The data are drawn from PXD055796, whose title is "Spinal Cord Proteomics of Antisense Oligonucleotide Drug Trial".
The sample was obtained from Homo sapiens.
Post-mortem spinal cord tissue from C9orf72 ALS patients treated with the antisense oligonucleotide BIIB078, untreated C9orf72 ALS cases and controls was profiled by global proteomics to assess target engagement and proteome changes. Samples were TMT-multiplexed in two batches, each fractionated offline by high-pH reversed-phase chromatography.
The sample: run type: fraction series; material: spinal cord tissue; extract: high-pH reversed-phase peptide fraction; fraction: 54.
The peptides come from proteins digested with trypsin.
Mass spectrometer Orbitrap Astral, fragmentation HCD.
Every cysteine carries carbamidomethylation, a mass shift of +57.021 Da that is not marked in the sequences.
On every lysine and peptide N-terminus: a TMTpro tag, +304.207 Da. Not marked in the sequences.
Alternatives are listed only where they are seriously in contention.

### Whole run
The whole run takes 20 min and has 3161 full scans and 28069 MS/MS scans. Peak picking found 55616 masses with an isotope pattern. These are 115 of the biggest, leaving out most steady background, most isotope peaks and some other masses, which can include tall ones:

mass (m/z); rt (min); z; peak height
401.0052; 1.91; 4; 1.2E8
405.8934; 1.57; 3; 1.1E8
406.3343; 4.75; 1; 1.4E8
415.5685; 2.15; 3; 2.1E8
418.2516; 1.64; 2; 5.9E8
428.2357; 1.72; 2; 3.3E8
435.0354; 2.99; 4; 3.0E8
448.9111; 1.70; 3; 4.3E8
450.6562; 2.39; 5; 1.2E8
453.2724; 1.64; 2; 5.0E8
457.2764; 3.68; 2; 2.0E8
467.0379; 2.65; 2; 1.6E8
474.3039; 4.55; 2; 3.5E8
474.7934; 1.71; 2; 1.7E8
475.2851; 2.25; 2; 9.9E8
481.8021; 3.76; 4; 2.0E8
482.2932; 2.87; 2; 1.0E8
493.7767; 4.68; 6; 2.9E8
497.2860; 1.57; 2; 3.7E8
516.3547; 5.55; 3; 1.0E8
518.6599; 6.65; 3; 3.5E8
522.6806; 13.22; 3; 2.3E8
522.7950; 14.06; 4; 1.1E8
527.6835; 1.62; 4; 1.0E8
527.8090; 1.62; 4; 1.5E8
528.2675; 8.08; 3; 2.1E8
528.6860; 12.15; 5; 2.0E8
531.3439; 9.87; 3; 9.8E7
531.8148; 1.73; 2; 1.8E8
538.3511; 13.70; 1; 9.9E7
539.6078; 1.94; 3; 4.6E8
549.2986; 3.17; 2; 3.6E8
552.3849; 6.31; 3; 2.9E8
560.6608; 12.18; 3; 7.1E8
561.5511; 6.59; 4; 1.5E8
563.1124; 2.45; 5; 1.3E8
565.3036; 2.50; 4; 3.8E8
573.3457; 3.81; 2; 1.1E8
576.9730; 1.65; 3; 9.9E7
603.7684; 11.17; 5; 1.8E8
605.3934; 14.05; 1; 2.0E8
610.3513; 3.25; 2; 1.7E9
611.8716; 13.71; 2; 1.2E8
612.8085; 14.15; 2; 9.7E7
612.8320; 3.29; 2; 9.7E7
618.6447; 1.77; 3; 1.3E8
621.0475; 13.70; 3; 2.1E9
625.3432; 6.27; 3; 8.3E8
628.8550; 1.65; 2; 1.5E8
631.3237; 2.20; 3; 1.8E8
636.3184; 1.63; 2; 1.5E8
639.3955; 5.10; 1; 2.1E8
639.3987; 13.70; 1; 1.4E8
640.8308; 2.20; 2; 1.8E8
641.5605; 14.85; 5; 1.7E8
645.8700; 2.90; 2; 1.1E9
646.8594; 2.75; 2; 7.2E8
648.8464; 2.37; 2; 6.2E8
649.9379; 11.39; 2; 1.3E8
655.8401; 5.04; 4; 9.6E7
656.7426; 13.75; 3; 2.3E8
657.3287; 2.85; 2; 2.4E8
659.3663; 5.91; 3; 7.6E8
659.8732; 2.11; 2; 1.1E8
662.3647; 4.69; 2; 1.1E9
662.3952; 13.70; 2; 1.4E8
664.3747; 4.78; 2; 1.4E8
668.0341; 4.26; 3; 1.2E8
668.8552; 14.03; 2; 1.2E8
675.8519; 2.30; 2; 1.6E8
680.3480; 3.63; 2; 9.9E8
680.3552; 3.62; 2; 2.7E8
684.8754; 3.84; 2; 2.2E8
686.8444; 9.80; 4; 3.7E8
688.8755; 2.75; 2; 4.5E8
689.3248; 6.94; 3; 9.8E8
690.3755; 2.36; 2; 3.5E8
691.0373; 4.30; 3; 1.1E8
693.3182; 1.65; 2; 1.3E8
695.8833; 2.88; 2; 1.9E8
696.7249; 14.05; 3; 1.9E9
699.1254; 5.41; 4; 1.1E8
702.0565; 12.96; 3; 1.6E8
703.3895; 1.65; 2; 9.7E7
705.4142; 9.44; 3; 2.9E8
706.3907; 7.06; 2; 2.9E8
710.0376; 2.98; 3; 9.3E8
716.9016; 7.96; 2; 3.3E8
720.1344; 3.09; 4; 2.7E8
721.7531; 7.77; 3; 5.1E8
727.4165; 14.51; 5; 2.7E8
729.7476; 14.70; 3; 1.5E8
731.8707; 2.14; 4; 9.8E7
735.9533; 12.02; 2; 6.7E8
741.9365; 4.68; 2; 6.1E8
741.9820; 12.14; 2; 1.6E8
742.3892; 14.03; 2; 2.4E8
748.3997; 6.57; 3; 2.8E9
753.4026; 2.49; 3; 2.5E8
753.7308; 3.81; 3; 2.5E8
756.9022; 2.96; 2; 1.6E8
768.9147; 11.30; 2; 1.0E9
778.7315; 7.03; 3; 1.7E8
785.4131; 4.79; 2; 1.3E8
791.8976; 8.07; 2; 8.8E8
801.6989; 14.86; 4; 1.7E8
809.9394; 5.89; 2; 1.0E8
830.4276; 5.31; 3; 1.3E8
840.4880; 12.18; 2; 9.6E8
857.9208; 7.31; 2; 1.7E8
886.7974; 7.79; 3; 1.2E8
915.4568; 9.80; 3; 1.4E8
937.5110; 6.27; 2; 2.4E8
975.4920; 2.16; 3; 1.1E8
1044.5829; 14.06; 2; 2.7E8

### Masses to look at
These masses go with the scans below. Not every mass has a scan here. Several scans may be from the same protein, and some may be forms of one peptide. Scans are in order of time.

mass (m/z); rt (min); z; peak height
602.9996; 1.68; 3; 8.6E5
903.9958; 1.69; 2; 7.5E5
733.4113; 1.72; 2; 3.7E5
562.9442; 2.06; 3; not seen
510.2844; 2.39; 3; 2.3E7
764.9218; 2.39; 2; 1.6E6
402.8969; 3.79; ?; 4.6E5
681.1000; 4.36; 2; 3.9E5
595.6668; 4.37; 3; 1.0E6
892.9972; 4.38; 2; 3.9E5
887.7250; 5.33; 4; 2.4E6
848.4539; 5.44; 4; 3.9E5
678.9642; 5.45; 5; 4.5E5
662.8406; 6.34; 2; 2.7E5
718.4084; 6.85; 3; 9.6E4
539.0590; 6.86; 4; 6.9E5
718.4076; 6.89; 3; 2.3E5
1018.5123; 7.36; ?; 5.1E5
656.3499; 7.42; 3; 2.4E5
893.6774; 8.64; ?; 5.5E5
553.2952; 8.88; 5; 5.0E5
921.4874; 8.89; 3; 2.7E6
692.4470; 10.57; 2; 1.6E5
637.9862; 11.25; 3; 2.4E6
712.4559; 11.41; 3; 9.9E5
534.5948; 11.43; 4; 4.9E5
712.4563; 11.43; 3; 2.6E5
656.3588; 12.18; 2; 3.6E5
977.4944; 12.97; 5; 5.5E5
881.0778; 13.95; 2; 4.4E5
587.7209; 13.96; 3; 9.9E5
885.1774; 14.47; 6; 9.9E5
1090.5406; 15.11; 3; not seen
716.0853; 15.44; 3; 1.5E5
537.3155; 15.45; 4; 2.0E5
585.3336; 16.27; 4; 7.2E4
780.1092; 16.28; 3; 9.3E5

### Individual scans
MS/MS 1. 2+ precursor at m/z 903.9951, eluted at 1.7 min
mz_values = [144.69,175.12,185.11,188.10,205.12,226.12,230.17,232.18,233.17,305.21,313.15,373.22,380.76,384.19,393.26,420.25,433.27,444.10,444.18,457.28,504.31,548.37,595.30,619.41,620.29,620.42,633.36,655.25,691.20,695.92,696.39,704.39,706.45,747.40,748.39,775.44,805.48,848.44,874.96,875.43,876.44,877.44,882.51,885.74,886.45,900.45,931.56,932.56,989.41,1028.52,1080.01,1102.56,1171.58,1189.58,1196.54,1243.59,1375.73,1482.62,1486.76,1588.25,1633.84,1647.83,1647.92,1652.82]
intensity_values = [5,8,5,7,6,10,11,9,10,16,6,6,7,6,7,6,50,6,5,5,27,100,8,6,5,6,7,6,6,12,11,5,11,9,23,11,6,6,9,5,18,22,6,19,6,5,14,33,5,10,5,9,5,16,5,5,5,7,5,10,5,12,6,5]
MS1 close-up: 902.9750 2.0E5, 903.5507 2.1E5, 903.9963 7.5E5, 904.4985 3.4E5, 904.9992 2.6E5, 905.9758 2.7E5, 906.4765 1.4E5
Hits:
- QAENEPQSAPK | 0.99
Source protein: Secretogranin-2 (SCG2, P13521)
Interpreted peaks:
m/z 305.21: intact tag
m/z 313.15: int PQS
m/z 384.19: int PQSA
m/z 433.27: b1+
m/z 457.28: y6-H2O++
m/z 504.31: b2+
m/z 548.37: y2+
m/z 619.41: y3+
m/z 633.36: b3+
m/z 706.45: y4+
m/z 747.40: b4+
m/z 848.44: a5+
m/z 876.44: b5+
m/z 931.56: y6+

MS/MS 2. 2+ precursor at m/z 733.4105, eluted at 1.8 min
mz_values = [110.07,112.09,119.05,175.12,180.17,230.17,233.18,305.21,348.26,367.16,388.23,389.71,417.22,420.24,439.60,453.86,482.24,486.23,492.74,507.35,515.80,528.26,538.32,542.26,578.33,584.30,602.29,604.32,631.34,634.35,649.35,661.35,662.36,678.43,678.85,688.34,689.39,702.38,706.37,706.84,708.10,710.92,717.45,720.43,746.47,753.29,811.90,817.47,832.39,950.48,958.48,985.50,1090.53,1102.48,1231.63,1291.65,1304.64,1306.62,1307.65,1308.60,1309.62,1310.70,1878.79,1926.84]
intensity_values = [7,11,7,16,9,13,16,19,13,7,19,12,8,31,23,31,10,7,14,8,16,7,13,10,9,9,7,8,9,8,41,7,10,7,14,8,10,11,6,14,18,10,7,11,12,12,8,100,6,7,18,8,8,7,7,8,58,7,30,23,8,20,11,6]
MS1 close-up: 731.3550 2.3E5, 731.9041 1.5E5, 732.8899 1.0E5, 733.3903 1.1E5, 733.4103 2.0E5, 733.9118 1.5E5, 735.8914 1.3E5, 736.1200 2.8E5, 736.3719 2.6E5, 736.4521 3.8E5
Hits:
- DTQPPDGK | 0.95
Source protein: Pleckstrin homology domain-containing family B member 2 (PLEKHB2, Q96CS7)
Interpreted peaks:
m/z 305.21: intact tag
m/z 367.16: int PPDG
m/z 420.24: b1+
m/z 631.34: b3-H2O+
m/z 649.35: b3+
m/z 720.43: y4+
m/z 817.47: y5+
m/z 958.48: b6+

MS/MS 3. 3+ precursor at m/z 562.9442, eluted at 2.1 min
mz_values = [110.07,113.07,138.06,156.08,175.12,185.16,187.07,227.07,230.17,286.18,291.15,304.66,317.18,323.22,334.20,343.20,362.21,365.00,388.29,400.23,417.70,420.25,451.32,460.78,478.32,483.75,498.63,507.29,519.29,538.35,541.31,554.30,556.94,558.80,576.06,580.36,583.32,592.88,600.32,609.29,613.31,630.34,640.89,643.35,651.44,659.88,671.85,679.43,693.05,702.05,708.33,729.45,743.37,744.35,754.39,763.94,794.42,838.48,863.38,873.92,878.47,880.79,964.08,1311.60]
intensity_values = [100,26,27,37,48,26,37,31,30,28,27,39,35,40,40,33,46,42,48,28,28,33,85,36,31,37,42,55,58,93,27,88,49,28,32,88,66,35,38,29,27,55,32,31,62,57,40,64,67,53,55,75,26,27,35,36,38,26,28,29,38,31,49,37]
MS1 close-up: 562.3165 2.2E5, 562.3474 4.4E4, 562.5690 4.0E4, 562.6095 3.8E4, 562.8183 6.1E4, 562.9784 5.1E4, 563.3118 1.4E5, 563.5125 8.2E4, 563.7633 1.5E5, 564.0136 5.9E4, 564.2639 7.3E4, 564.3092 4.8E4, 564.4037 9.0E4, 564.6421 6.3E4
Hits: not identified

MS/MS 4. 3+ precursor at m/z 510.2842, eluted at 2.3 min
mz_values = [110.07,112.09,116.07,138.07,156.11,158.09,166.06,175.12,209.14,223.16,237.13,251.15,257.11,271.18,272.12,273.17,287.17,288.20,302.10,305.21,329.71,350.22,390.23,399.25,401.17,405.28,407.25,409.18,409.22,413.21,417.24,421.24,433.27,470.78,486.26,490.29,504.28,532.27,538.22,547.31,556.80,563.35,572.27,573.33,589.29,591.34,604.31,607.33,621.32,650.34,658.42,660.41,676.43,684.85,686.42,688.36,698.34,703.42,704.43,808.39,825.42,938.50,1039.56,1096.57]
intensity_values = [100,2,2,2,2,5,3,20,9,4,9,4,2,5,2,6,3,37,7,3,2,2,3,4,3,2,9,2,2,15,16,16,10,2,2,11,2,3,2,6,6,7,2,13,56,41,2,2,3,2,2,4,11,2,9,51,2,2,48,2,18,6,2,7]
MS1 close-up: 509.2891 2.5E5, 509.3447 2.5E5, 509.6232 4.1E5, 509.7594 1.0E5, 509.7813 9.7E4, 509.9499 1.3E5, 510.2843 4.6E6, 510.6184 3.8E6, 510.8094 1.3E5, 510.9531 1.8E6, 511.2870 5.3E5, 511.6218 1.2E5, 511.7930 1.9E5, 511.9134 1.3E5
Hits:
- QGTLHVGDEIR | 0.99
Source protein: Peripheral plasma membrane protein CASK (CASK, O14936)
Interpreted peaks:
m/z 110.07: imm H
m/z 112.09: imm R-NH3
m/z 158.09: y1-NH3+
m/z 175.12: y1+
m/z 209.14: int HV-CO
m/z 223.16: int LH-CO
m/z 237.13: int HV
m/z 251.15: int LH
m/z 271.18: y2-NH3+
m/z 272.12: int VGD
m/z 288.20: y2+
m/z 302.10: int GDE
m/z 305.21: intact tag
m/z 350.22: int LHV
m/z 401.17: int VGDE
m/z 405.28: a1+
m/z 409.18: int HVGD
m/z 413.21: y7++
m/z 417.24: y3+
m/z 421.24: b5++
m/z 433.27: b1+
m/z 470.78: b6++
m/z 490.29: b2+
m/z 504.28: parent-H2O+++
m/z 532.27: y4+
m/z 556.80: b8++
m/z 563.35: a3+
m/z 572.27: y5-NH3+
m/z 573.33: b3-H2O+
m/z 589.29: y5+
m/z 591.34: b3+
m/z 621.32: b9++
m/z 676.43: a4+
m/z 686.42: b4-H2O+
m/z 688.36: y6+
m/z 704.43: b4+
m/z 808.39: y7-NH3+
m/z 825.42: y7+
m/z 938.50: y8+
m/z 1039.56: y9+
m/z 1096.57: y10+

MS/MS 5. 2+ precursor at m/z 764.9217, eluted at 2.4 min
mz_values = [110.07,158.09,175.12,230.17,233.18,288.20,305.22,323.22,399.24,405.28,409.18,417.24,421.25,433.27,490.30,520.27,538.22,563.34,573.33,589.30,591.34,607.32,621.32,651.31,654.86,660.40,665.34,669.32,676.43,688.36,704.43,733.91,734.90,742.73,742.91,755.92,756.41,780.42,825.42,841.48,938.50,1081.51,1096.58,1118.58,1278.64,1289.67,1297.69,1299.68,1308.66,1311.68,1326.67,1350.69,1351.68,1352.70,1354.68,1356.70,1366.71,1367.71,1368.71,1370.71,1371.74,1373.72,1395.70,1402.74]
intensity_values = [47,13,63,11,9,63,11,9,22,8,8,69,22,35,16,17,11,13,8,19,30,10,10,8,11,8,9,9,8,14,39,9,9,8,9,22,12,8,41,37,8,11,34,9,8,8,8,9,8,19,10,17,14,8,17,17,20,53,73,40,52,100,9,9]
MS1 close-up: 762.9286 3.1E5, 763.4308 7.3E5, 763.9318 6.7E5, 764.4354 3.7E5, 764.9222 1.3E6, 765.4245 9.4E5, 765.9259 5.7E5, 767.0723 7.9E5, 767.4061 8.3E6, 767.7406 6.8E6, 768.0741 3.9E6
The same neutral mass as scan 4, at another charge and at about the same time. Recurring here: that scan's y1+, y2+, y3+, y5+, y6+, y7+, y8+ and y10+.
Hits:
- QGTLHVGDEIR | 0.99
Source protein: Peripheral plasma membrane protein CASK (CASK, O14936)
Interpreted peaks:
m/z 110.07: imm H
m/z 158.09: y1-NH3+
m/z 175.12: y1+
m/z 288.20: y2+
m/z 305.22: intact tag
m/z 399.24: y3-H2O+
m/z 405.28: a1+
m/z 409.18: int HVGD
m/z 417.24: y3+
m/z 421.25: b5++
m/z 433.27: b1+
m/z 490.30: b2+
m/z 563.34: a3+
m/z 573.33: b3-H2O+
m/z 589.30: y5+
m/z 591.34: b3+
m/z 621.32: b9++
m/z 676.43: a4+
m/z 688.36: y6+
m/z 704.43: b4+
m/z 755.92: parent-H2O++
m/z 756.41: parent-NH3++
m/z 825.42: y7+
m/z 841.48: b5+
m/z 938.50: y8+
m/z 1096.58: y10+

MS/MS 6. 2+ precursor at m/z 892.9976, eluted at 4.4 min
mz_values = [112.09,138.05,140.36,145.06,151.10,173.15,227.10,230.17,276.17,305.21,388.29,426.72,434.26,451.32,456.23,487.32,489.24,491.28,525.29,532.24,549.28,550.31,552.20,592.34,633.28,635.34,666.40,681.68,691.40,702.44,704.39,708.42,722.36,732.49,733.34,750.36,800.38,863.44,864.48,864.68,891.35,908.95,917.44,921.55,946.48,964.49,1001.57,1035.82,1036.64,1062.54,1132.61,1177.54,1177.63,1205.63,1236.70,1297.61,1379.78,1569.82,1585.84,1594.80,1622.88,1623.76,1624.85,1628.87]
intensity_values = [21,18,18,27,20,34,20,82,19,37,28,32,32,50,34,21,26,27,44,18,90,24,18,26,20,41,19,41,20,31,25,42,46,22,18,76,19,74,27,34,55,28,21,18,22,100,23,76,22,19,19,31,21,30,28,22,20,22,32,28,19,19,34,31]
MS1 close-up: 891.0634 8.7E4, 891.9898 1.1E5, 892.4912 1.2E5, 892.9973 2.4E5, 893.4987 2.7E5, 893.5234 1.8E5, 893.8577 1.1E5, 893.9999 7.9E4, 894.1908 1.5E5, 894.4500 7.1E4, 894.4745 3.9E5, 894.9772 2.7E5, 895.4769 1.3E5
Hits:
- EDSNLTLQEK | 0.99
Source protein: Ras GTPase-activating-like protein IQGAP1 (IQGAP1, P46940)
Interpreted peaks:
m/z 305.21: intact tag
m/z 434.26: b1+
m/z 451.32: y1+
m/z 549.28: b2+
m/z 691.40: y3-NH3+
m/z 708.42: y3+
m/z 722.36: a4+
m/z 733.34: b4-NH3+
m/z 750.36: b4+
m/z 863.44: b5+
m/z 946.48: b6-H2O+
m/z 964.49: b6+
m/z 1205.63: b8+
m/z 1236.70: y8+

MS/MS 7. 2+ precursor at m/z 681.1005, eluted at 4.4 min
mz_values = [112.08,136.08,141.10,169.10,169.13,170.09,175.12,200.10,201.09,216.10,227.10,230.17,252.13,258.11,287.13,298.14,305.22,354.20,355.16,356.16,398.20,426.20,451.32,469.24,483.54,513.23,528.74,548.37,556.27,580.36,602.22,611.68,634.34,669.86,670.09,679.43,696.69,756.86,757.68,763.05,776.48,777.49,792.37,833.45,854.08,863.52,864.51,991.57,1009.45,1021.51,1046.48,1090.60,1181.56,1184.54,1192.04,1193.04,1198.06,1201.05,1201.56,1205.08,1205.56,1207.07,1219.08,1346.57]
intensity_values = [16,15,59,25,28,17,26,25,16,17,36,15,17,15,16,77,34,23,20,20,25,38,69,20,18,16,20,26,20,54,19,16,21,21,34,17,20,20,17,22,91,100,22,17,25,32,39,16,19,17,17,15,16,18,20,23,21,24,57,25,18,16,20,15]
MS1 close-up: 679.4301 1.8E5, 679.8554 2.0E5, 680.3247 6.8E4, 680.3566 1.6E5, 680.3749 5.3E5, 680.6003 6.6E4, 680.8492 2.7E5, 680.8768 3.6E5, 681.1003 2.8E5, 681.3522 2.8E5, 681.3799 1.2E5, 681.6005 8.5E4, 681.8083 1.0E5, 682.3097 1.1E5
Hits: unknown

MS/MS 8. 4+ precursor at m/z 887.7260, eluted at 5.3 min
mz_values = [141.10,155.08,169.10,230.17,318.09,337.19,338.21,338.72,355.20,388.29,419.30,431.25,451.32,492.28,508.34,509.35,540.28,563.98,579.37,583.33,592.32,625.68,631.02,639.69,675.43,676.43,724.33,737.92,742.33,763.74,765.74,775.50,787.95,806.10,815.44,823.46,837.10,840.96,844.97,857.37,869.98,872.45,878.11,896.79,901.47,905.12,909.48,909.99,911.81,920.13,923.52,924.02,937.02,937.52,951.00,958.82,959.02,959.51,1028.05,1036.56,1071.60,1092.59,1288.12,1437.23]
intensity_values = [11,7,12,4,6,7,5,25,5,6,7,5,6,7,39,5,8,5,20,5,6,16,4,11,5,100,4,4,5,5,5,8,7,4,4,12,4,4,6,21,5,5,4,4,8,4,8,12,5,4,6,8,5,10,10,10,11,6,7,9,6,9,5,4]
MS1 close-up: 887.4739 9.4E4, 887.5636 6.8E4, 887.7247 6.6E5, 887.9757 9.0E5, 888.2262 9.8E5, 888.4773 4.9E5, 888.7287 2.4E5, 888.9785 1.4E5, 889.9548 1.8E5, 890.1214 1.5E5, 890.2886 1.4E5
Hits:
- RAEHQ[+0.9840]DKVDEVPGLSGQSDDVPAGK | 0.20
- R[+0.9840]AEHQDKVDEVPGLSGQSDDVPAGK | 0.15
These differ only in where the modification sits.
Source protein: Breast carcinoma-amplified sequence 1 (BCAS1, O75363), if the peptide is right
Interpreted peaks for the first candidate:
m/z 141.10: int PA-CO
m/z 155.08: int PG
m/z 169.10: int PA
m/z 318.09: int SDD
m/z 338.72: y4++
m/z 355.20: int PGLS
m/z 451.32: y1+
m/z 492.28: b7+++
m/z 508.34: y2+
m/z 540.28: int PGLSGQ
m/z 579.37: y3+
m/z 639.69: b11+++
m/z 676.43: y4+
m/z 737.92: b7++
m/z 775.50: y5+
m/z 844.97: b9++
m/z 909.48: b10++
m/z 909.99: b10++ isotope
m/z 959.02: b11++
m/z 1092.59: y8+

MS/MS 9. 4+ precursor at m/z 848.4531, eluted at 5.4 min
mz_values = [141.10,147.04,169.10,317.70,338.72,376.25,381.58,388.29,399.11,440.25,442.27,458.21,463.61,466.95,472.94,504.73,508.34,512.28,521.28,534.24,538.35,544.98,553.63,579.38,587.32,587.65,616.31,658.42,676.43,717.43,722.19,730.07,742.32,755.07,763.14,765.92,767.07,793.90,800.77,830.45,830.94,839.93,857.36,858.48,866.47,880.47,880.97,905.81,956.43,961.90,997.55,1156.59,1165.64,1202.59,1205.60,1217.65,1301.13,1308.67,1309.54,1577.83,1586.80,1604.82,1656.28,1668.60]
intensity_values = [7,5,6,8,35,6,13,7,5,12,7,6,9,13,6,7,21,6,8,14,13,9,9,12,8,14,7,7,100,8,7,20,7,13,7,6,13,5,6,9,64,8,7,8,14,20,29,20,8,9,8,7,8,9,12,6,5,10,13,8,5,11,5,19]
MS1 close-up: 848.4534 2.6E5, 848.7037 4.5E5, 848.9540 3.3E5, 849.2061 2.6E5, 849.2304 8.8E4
Hits:
- AEHQDKVDEVPGLSGQSDDVPAGK | 0.90
Source protein: Breast carcinoma-amplified sequence 1 (BCAS1, O75363)
Interpreted peaks:
m/z 338.72: y4++
m/z 376.25: b1+
m/z 472.94: b7+++
m/z 508.34: y2+
m/z 579.38: y3+
m/z 587.32: b10+++
m/z 587.65: b10+++ isotope
m/z 658.42: y4-H2O+
m/z 676.43: y4+
m/z 767.07: b16+++
m/z 830.94: b9++
m/z 880.47: b10++
m/z 880.97: b10++ isotope
m/z 905.81: b20+++

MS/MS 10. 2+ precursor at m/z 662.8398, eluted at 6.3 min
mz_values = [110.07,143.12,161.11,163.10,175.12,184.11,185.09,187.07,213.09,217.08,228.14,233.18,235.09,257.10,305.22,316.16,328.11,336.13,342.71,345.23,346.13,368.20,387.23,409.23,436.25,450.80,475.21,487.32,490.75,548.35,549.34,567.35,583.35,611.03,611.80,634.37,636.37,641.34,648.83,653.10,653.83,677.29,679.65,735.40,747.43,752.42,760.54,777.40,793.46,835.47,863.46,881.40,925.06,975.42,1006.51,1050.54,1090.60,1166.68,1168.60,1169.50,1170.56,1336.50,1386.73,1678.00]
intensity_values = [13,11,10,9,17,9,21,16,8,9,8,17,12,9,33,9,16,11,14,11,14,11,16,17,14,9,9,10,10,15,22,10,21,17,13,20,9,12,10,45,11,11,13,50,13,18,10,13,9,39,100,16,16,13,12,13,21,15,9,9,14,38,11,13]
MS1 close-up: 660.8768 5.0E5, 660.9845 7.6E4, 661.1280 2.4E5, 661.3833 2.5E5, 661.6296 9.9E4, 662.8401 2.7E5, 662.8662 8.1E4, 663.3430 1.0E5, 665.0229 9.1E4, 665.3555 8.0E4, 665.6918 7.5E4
Hits:
- MLDAQVQTD | 0.98
Source protein: Breast carcinoma-amplified sequence 1 (BCAS1, O75363)
Interpreted peaks:
m/z 217.08: y2-H2O+
m/z 235.09: y2+
m/z 305.22: intact tag
m/z 346.13: y3-NH3+
m/z 436.25: b1+
m/z 549.34: b2+
m/z 636.37: a3+
m/z 653.83: parent-H2O++
m/z 735.40: b4+
m/z 835.47: a5+
m/z 863.46: b5+
m/z 1090.60: b7+

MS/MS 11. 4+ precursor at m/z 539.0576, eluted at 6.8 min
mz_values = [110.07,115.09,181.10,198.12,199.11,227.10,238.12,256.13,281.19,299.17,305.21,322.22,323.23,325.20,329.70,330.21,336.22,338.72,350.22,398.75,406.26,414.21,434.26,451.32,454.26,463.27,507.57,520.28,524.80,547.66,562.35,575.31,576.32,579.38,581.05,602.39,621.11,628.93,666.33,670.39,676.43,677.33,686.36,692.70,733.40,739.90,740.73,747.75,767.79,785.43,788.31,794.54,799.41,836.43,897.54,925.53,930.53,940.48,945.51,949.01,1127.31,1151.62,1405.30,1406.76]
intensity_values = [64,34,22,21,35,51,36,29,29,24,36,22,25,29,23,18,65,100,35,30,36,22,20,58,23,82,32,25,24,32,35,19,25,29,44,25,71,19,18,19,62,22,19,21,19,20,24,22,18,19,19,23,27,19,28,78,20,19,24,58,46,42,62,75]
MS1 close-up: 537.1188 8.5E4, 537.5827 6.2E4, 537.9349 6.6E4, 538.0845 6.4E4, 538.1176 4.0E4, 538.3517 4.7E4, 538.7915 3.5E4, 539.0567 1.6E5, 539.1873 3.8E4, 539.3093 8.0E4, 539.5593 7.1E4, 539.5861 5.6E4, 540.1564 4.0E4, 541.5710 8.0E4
Hits:
- TIT[-18.0106]PPEPEPTGAPQK | 0.85
Source protein: Breast carcinoma-amplified sequence 1 (BCAS1, O75363)
Interpreted peaks:
m/z 238.12: int PTG-H2O
m/z 256.13: int PTG
m/z 305.21: intact tag
m/z 330.21: y3-NH3++
m/z 338.72: y3++
m/z 406.26: b1+
m/z 451.32: y1+
m/z 562.35: y2-NH3+
m/z 579.38: y2+
m/z 602.39: b3+
m/z 676.43: y3+
m/z 925.53: b6+
m/z 1151.62: b8+
m/z 1406.76: b11+

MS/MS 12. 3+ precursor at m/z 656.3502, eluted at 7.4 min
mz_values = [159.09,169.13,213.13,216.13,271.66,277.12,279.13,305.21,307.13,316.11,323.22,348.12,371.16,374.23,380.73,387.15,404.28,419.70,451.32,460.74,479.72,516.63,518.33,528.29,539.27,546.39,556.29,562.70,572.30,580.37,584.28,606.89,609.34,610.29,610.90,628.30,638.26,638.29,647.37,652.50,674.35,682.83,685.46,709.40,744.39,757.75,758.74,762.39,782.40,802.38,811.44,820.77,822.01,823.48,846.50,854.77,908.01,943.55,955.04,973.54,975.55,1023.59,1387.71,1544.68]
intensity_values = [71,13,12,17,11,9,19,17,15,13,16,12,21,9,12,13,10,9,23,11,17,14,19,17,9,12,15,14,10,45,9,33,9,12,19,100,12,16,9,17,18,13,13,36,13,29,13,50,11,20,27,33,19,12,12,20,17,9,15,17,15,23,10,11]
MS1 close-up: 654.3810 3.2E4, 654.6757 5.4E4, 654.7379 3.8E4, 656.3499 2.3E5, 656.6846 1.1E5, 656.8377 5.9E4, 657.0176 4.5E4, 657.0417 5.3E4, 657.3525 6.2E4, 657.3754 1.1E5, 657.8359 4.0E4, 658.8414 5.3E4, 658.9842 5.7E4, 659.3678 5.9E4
Hits:
- VGGEDWNPVEEK | 0.99
Source protein: Secretogranin-2 (SCG2, P13521)
Interpreted peaks:
m/z 159.09: imm W
m/z 305.21: intact tag
m/z 404.28: b1+
m/z 451.32: y1+
m/z 518.33: b3+
m/z 580.37: y2+
m/z 647.37: b4+
m/z 709.40: y3+
m/z 762.39: b5+

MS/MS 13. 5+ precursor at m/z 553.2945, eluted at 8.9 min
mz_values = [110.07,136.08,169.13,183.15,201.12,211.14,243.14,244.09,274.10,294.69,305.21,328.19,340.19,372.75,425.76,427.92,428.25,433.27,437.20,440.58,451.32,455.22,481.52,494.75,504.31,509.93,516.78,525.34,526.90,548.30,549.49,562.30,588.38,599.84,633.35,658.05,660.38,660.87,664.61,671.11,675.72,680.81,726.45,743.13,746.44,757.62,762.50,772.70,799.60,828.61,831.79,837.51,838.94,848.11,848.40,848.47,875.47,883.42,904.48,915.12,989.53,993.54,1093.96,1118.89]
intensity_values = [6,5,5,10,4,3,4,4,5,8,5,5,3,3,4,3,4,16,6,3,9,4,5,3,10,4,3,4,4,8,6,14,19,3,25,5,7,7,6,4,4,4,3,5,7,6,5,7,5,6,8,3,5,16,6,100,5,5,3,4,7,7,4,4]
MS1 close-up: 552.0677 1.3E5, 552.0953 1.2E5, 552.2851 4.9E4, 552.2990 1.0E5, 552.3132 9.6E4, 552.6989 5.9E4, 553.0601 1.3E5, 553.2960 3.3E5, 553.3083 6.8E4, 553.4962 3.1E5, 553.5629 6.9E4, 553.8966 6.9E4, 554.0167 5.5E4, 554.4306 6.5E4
Hits:
- QAEIENPLEDPVTGDYVHK | 0.99
Source protein: V-type proton ATPase 116 kDa subunit a 1 (ATP6V0A1, Q93050)
Interpreted peaks:
m/z 110.07: imm H
m/z 136.08: imm Y
m/z 274.10: int TGD
m/z 294.69: y2++
m/z 305.21: intact tag
m/z 340.19: int PLE
m/z 425.76: y4++
m/z 433.27: b1+
m/z 440.58: y9+++
m/z 451.32: y1+
m/z 455.22: int PLED
m/z 504.31: b2+
m/z 562.30: y7++
m/z 588.38: y2+
m/z 633.35: b3+
m/z 660.38: y9++
m/z 746.44: b4+
m/z 838.94: y12++
m/z 875.47: b5+
m/z 989.53: b6+

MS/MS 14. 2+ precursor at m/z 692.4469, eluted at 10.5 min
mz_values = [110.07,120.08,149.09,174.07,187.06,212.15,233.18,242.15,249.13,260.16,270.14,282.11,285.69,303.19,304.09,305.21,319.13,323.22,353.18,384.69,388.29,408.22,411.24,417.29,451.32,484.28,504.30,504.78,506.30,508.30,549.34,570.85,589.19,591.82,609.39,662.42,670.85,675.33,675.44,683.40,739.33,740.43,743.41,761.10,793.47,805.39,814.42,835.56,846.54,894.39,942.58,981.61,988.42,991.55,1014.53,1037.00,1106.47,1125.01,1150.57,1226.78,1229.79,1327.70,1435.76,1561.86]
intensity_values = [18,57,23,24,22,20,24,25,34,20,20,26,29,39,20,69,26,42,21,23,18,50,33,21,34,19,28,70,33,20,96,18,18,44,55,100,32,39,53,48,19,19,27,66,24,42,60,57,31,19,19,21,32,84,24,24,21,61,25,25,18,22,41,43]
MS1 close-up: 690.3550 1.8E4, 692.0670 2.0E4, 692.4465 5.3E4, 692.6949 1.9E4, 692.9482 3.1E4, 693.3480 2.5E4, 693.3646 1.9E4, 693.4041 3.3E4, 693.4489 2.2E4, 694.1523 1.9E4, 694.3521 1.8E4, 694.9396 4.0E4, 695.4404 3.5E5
Hits:
- LMLLASK | 0.95
Source protein: Probable ATP-dependent RNA helicase DDX60-like (DDX60L, Q5H9U9) (or a close relative)
Interpreted peaks:
m/z 305.21: intact tag
m/z 451.32: y1+
m/z 549.34: b2+
m/z 609.39: y3+
m/z 662.42: b3+
m/z 835.56: y5+
m/z 846.54: b5+

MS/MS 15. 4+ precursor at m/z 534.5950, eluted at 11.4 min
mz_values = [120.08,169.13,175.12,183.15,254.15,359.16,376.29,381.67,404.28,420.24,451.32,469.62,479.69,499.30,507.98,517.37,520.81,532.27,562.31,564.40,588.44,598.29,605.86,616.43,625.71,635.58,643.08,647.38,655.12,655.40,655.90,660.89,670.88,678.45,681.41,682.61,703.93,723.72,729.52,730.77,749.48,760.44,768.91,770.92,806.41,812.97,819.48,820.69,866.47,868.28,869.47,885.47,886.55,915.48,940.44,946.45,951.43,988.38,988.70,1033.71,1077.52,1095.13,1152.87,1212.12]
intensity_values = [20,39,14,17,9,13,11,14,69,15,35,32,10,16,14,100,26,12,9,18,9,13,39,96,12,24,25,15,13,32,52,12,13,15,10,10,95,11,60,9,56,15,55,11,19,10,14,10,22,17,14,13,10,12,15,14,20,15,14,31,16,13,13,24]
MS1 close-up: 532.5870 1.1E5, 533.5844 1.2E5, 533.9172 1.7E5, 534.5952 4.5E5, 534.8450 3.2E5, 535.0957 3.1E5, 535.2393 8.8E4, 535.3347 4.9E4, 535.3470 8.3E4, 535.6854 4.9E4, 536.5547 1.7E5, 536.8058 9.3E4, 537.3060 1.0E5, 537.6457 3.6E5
Hits:
- VIVIPVGIGPHANLK | 0.99
Source protein: von Willebrand factor (VWF, P04275)
Interpreted peaks:
m/z 254.15: int PVG
m/z 376.29: a1+
m/z 404.28: b1+
m/z 451.32: y1+
m/z 469.62: y11+++
m/z 517.37: b2+
m/z 520.81: y7++
m/z 564.40: y2+
m/z 588.44: a3+
m/z 605.86: y9++
m/z 616.43: b3+
m/z 655.40: y10++
m/z 655.90: y10++ isotope
m/z 678.45: y3+
m/z 703.93: y11++
m/z 729.52: b4+
m/z 749.48: y4+
m/z 886.55: y5+

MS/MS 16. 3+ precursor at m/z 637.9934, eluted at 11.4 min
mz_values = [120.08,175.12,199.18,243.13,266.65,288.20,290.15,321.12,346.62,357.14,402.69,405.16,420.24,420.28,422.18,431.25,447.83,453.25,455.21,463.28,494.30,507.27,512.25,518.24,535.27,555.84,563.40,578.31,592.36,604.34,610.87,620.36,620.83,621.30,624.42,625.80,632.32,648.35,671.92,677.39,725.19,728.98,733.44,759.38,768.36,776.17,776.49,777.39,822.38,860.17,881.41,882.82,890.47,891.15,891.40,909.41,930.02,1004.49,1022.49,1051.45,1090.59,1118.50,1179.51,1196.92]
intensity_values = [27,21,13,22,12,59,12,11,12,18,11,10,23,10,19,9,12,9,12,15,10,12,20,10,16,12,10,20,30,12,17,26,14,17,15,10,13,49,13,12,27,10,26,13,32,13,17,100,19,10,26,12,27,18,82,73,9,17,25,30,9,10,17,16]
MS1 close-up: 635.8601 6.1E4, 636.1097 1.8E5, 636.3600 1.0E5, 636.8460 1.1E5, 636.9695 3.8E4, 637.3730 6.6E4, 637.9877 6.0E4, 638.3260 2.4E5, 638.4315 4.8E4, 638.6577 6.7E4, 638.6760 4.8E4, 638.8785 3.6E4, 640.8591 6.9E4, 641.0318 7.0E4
Hits:
- GTDEDSLIEIICSR | 0.99
Source protein: Annexin A2 (ANXA2, P07355) (or a close relative)
Interpreted peaks:
m/z 175.12: y1+
m/z 243.13: int IE
m/z 405.16: y3-NH3+
m/z 422.18: y3+
m/z 463.28: b2+
m/z 518.24: y4-NH3+
m/z 535.27: y4+
m/z 578.31: b3+
m/z 632.32: parent-NH3+++
m/z 648.35: y5+
m/z 759.38: y6-H2O+
m/z 777.39: y6+
m/z 822.38: b5+
m/z 881.41: a6+
m/z 890.47: y7+
m/z 891.40: b6-H2O+
m/z 909.41: b6+
m/z 1004.49: b7-H2O+
m/z 1022.49: b7+
m/z 1090.59: y9+

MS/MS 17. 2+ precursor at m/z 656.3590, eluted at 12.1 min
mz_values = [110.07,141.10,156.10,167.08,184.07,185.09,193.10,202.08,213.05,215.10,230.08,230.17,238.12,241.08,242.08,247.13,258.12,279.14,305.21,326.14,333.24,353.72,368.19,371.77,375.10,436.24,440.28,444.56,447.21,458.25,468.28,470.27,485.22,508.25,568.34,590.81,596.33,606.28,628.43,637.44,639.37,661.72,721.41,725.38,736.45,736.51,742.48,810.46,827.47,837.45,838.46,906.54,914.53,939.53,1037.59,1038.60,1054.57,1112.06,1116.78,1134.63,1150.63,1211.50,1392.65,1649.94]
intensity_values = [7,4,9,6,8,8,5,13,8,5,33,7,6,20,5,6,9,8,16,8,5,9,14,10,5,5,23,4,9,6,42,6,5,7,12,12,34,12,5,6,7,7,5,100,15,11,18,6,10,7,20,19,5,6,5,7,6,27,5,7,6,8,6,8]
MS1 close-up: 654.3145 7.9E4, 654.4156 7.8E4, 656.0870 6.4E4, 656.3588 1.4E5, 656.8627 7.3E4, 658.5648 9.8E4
Hits:
- YQELINDI | 0.95
Source protein: Ras GTPase-activating-like protein IQGAP1 (IQGAP1, P46940)
Interpreted peaks:
m/z 247.13: y2+
m/z 305.21: intact tag
m/z 440.28: a1+
m/z 468.28: b1+
m/z 568.34: a2+
m/z 596.33: b2+
m/z 725.38: b3+
m/z 810.46: a4+
m/z 838.46: b4+

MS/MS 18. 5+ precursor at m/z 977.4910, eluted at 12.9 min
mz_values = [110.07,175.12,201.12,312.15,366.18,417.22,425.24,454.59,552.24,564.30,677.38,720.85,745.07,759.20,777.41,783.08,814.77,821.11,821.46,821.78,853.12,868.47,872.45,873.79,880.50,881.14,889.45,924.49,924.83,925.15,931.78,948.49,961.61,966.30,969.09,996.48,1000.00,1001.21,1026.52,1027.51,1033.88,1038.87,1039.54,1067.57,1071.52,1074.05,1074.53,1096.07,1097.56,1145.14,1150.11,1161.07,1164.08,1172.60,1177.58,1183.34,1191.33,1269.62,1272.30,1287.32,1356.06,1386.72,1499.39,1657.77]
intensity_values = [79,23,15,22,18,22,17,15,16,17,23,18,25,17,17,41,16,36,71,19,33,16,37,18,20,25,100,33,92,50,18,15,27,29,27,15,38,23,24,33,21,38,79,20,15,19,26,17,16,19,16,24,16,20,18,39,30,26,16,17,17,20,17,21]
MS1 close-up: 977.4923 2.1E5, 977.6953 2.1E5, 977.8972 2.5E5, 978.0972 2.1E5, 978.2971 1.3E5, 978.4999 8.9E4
Hits:
- TGEKPNGSVEPERELDLPVDLDDISEADLDHPDLFQNR | 0.90
Source protein: Secretogranin-2 (SCG2, P13521)
Interpreted peaks:
m/z 110.07: imm H
m/z 175.12: y1+
m/z 312.15: int PVD
m/z 366.18: int LDH
m/z 417.22: y3+
m/z 425.24: int DLPV
m/z 564.30: y4+
m/z 677.38: y5+
m/z 720.85: y12++
m/z 783.08: b16+++
m/z 853.12: b18+++
m/z 889.45: y7+
m/z 924.49: b20+++
m/z 1026.52: y8+
m/z 1038.87: b23+++

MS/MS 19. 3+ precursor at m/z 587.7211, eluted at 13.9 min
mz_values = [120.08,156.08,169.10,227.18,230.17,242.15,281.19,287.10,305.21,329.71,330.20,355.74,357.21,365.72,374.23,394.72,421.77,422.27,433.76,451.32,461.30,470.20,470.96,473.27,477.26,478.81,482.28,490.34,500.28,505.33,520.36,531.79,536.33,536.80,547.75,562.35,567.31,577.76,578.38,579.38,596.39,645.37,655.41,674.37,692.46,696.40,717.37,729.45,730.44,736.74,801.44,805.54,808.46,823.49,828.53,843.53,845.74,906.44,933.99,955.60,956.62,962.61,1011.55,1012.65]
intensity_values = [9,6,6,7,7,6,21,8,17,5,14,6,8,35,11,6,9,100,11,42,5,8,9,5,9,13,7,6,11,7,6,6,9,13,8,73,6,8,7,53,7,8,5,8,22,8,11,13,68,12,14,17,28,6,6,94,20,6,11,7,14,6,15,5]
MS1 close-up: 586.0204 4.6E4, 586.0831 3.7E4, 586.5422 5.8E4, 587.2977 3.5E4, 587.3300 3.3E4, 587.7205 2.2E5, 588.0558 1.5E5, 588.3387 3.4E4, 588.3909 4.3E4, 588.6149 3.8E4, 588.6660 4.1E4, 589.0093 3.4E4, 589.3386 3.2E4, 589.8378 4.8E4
Hits:
- SLGPALLLLQK | 0.99
Source protein: Matrix metalloproteinase-9 (MMP9, P14780)
Interpreted peaks:
m/z 305.21: intact tag
m/z 451.32: y1+
m/z 505.33: b2+
m/z 562.35: b3+
m/z 579.38: y2+
m/z 692.46: y3+
m/z 730.44: b5+
m/z 805.54: y4+
m/z 843.53: b6+
m/z 956.62: b7+

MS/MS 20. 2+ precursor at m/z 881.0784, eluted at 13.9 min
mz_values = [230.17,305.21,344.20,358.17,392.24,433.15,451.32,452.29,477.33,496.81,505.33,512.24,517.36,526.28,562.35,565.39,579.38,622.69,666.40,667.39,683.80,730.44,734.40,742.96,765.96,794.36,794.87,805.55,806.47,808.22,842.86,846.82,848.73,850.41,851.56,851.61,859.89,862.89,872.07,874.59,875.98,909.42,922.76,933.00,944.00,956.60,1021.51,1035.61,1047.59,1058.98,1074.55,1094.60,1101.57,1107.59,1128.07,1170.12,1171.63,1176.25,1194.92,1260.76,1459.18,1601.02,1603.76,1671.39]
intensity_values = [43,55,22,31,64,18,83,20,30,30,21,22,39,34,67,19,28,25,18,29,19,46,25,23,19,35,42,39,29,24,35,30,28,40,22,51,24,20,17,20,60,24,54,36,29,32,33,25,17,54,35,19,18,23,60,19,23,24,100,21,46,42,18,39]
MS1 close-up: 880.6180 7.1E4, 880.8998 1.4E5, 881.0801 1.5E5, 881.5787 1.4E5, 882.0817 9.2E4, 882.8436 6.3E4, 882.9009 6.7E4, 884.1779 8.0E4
Same neutral mass as scan 19, in a different charge state and at about the same time. The peaks in common include that scan's b2+, b3+, b5+, b7+, y1+, y2+ and y4+.
Hits:
- SLGPALLLLQK | 0.99
Source protein: Matrix metalloproteinase-9 (MMP9, P14780)
Interpreted peaks:
m/z 305.21: intact tag
m/z 392.24: b1+
m/z 451.32: y1+
m/z 477.33: a2+
m/z 505.33: b2+
m/z 562.35: b3+
m/z 579.38: y2+
m/z 730.44: b5+
m/z 805.55: y4+
m/z 872.07: parent-H2O++
m/z 956.60: b7+

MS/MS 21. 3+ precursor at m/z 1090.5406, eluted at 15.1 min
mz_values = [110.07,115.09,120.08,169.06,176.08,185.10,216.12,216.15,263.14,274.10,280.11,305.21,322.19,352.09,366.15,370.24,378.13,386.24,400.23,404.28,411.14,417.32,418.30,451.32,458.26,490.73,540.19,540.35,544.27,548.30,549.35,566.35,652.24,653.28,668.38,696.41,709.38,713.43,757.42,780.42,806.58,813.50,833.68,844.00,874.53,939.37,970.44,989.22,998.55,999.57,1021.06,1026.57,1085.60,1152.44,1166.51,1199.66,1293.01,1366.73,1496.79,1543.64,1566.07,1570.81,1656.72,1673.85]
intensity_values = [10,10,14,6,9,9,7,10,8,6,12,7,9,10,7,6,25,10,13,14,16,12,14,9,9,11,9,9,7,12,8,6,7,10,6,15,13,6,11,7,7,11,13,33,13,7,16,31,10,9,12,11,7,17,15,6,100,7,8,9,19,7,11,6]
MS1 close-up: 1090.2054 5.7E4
Hits:
- ENSEESGEFDDLVSALRSGEVFDK picked at isotope +2 | 0.80
Source protein: Disheveled-associated activator of morphogenesis 1 (DAAM1, Q9Y4D1), if the peptide is right
Interpreted peaks:
m/z 120.08: imm F
m/z 305.21: intact tag
m/z 451.32: y1+
m/z 548.30: b2+
m/z 566.35: y2+
m/z 998.55: y6+
m/z 1166.51: b8+
m/z 1543.64: b11+
m/z 1656.72: b12+

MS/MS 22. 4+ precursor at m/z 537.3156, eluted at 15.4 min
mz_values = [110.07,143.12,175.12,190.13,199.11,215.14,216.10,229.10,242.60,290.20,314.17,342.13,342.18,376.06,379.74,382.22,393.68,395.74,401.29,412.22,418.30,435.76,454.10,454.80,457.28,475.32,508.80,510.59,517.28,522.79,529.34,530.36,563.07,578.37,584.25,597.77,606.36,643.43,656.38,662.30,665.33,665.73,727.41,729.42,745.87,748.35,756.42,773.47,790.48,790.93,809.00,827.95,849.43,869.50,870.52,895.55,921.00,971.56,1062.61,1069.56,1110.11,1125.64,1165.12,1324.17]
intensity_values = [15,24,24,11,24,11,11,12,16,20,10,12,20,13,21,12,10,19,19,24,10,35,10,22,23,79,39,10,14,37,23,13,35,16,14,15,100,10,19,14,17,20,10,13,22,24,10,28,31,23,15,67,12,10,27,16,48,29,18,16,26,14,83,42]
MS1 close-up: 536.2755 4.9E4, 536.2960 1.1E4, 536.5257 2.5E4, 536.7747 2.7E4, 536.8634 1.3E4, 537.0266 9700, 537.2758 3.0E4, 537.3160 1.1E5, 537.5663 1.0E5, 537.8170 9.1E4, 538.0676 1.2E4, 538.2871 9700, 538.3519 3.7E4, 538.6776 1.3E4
Hits:
- LGMIAGGTGITPMLQLIR | 0.99
Source protein: NADH-cytochrome b5 reductase 2 (CYB5R2, Q6BCY4) (or a close relative)
Interpreted peaks:
m/z 175.12: y1+
m/z 216.10: int GGT
m/z 342.18: int PML
m/z 401.29: y3+
m/z 418.30: b1+
m/z 435.76: y7++
m/z 475.32: b2+
m/z 529.34: y4+
m/z 578.37: a3+
m/z 606.36: b3+
m/z 773.47: y6+
m/z 790.48: b5+
m/z 827.95: y16-NH3++
m/z 870.52: y7+
m/z 971.56: y8+
m/z 1062.61: b9+

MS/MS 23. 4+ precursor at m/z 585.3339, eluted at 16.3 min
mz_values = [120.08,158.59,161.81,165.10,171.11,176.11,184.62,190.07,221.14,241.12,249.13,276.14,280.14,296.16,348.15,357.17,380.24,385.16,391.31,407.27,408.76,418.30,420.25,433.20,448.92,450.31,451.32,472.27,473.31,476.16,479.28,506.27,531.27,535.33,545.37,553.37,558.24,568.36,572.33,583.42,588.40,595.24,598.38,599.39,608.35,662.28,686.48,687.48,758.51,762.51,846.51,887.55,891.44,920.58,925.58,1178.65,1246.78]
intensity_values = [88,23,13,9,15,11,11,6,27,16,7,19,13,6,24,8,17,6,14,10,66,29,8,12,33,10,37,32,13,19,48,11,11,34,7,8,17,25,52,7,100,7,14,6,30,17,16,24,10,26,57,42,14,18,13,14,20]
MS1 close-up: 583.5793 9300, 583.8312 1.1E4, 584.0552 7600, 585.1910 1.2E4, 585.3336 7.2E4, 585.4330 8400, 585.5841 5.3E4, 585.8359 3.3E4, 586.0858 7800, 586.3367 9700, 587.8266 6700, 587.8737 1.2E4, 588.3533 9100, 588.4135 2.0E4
Hits:
- IGLVEALCGFQFTFK | 0.99
Source protein: DnaJ homolog subfamily A member 2 (DNAJA2, O60884)
Interpreted peaks:
m/z 120.08: imm F
m/z 418.30: b1+
m/z 451.32: y1+
m/z 479.28: y5-NH3++
m/z 588.40: b3+
m/z 598.38: y2+
m/z 687.48: b4+
m/z 846.51: y4+
m/z 887.55: b6+
m/z 1178.65: y7+

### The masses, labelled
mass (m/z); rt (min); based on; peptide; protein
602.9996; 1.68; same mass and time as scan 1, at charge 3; QAENEPQSAPK; SCG2
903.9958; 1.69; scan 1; QAENEPQSAPK; SCG2
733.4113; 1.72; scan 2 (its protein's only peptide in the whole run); DTQPPDGK; PLEKHB2 (rests on one peptide)
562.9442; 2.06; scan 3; unknown; -
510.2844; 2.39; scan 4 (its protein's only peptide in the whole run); QGTLHVGDEIR; CASK (rests on one peptide)
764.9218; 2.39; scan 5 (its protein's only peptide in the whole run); QGTLHVGDEIR; CASK (rests on one peptide)
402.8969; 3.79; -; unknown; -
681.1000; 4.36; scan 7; unknown; -
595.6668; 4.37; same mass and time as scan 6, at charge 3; EDSNLTLQEK; IQGAP1
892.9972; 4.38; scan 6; EDSNLTLQEK; IQGAP1
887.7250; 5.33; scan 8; RAEHQ[+0.9840]DKVDEVPGLSGQSDDVPAGK (only a guess); BCAS1, if the peptide is right
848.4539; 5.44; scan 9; AEHQDKVDEVPGLSGQSDDVPAGK; BCAS1
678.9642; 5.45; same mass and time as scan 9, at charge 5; AEHQDKVDEVPGLSGQSDDVPAGK; BCAS1
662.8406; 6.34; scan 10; MLDAQVQTD; BCAS1
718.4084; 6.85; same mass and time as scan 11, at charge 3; TIT[-18.0106]PPEPEPTGAPQK; BCAS1
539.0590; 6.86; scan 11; TIT[-18.0106]PPEPEPTGAPQK; BCAS1
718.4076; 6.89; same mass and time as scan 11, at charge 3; TIT[-18.0106]PPEPEPTGAPQK; BCAS1
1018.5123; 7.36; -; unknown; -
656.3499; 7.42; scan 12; VGGEDWNPVEEK; SCG2
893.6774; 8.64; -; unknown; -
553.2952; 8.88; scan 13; QAEIENPLEDPVTGDYVHK; ATP6V0A1
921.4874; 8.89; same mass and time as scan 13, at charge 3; QAEIENPLEDPVTGDYVHK; ATP6V0A1
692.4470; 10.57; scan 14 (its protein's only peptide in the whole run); LMLLASK; DDX60L (or a close relative) (rests on one peptide)
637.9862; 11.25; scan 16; GTDEDSLIEIICSR; ANXA2 (or a close relative)
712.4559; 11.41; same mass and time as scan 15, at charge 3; VIVIPVGIGPHANLK; VWF
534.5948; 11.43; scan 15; VIVIPVGIGPHANLK; VWF
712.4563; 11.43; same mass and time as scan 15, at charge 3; VIVIPVGIGPHANLK; VWF
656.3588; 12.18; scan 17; YQELINDI; IQGAP1
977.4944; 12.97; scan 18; TGEKPNGSVEPERELDLPVDLDDISEADLDHPDLFQNR; SCG2
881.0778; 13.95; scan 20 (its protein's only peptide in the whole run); SLGPALLLLQK; MMP9 (rests on one peptide)
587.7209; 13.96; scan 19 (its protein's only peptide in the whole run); SLGPALLLLQK; MMP9 (rests on one peptide)
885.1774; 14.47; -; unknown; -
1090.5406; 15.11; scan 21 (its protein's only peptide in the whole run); ENSEESGEFDDLVSALRSGEVFDK picked at isotope +2 (uncertain); DAAM1, if the peptide is right (rests on one peptide)
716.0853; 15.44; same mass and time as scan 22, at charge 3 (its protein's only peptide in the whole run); LGMIAGGTGITPMLQLIR; CYB5R2 (or a close relative) (rests on one peptide)
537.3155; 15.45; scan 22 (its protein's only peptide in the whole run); LGMIAGGTGITPMLQLIR; CYB5R2 (or a close relative) (rests on one peptide)
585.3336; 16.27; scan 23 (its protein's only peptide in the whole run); IGLVEALCGFQFTFK; DNAJA2 (rests on one peptide)
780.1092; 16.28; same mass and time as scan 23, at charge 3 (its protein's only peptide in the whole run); IGLVEALCGFQFTFK; DNAJA2 (rests on one peptide)

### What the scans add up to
- Scans 1, 12 and 18: 3 peptides of Secretogranin-2 (SCG2, P13521). These scans cover residues 120-130, 245-256 and 371-408 of its 617 residues.
- Scans 6 and 17: 2 peptides of Ras GTPase-activating-like protein IQGAP1 (IQGAP1, P46940). These scans cover residues 1446-1455 and 1478-1485 of its 1657 residues.
- Scans 9, 10 and 11: 3 peptides of Breast carcinoma-amplified sequence 1 (BCAS1, O75363). These scans cover residues 218-241, 480-494 and 565-573 of its 584 residues. Scan 8 may belong here too.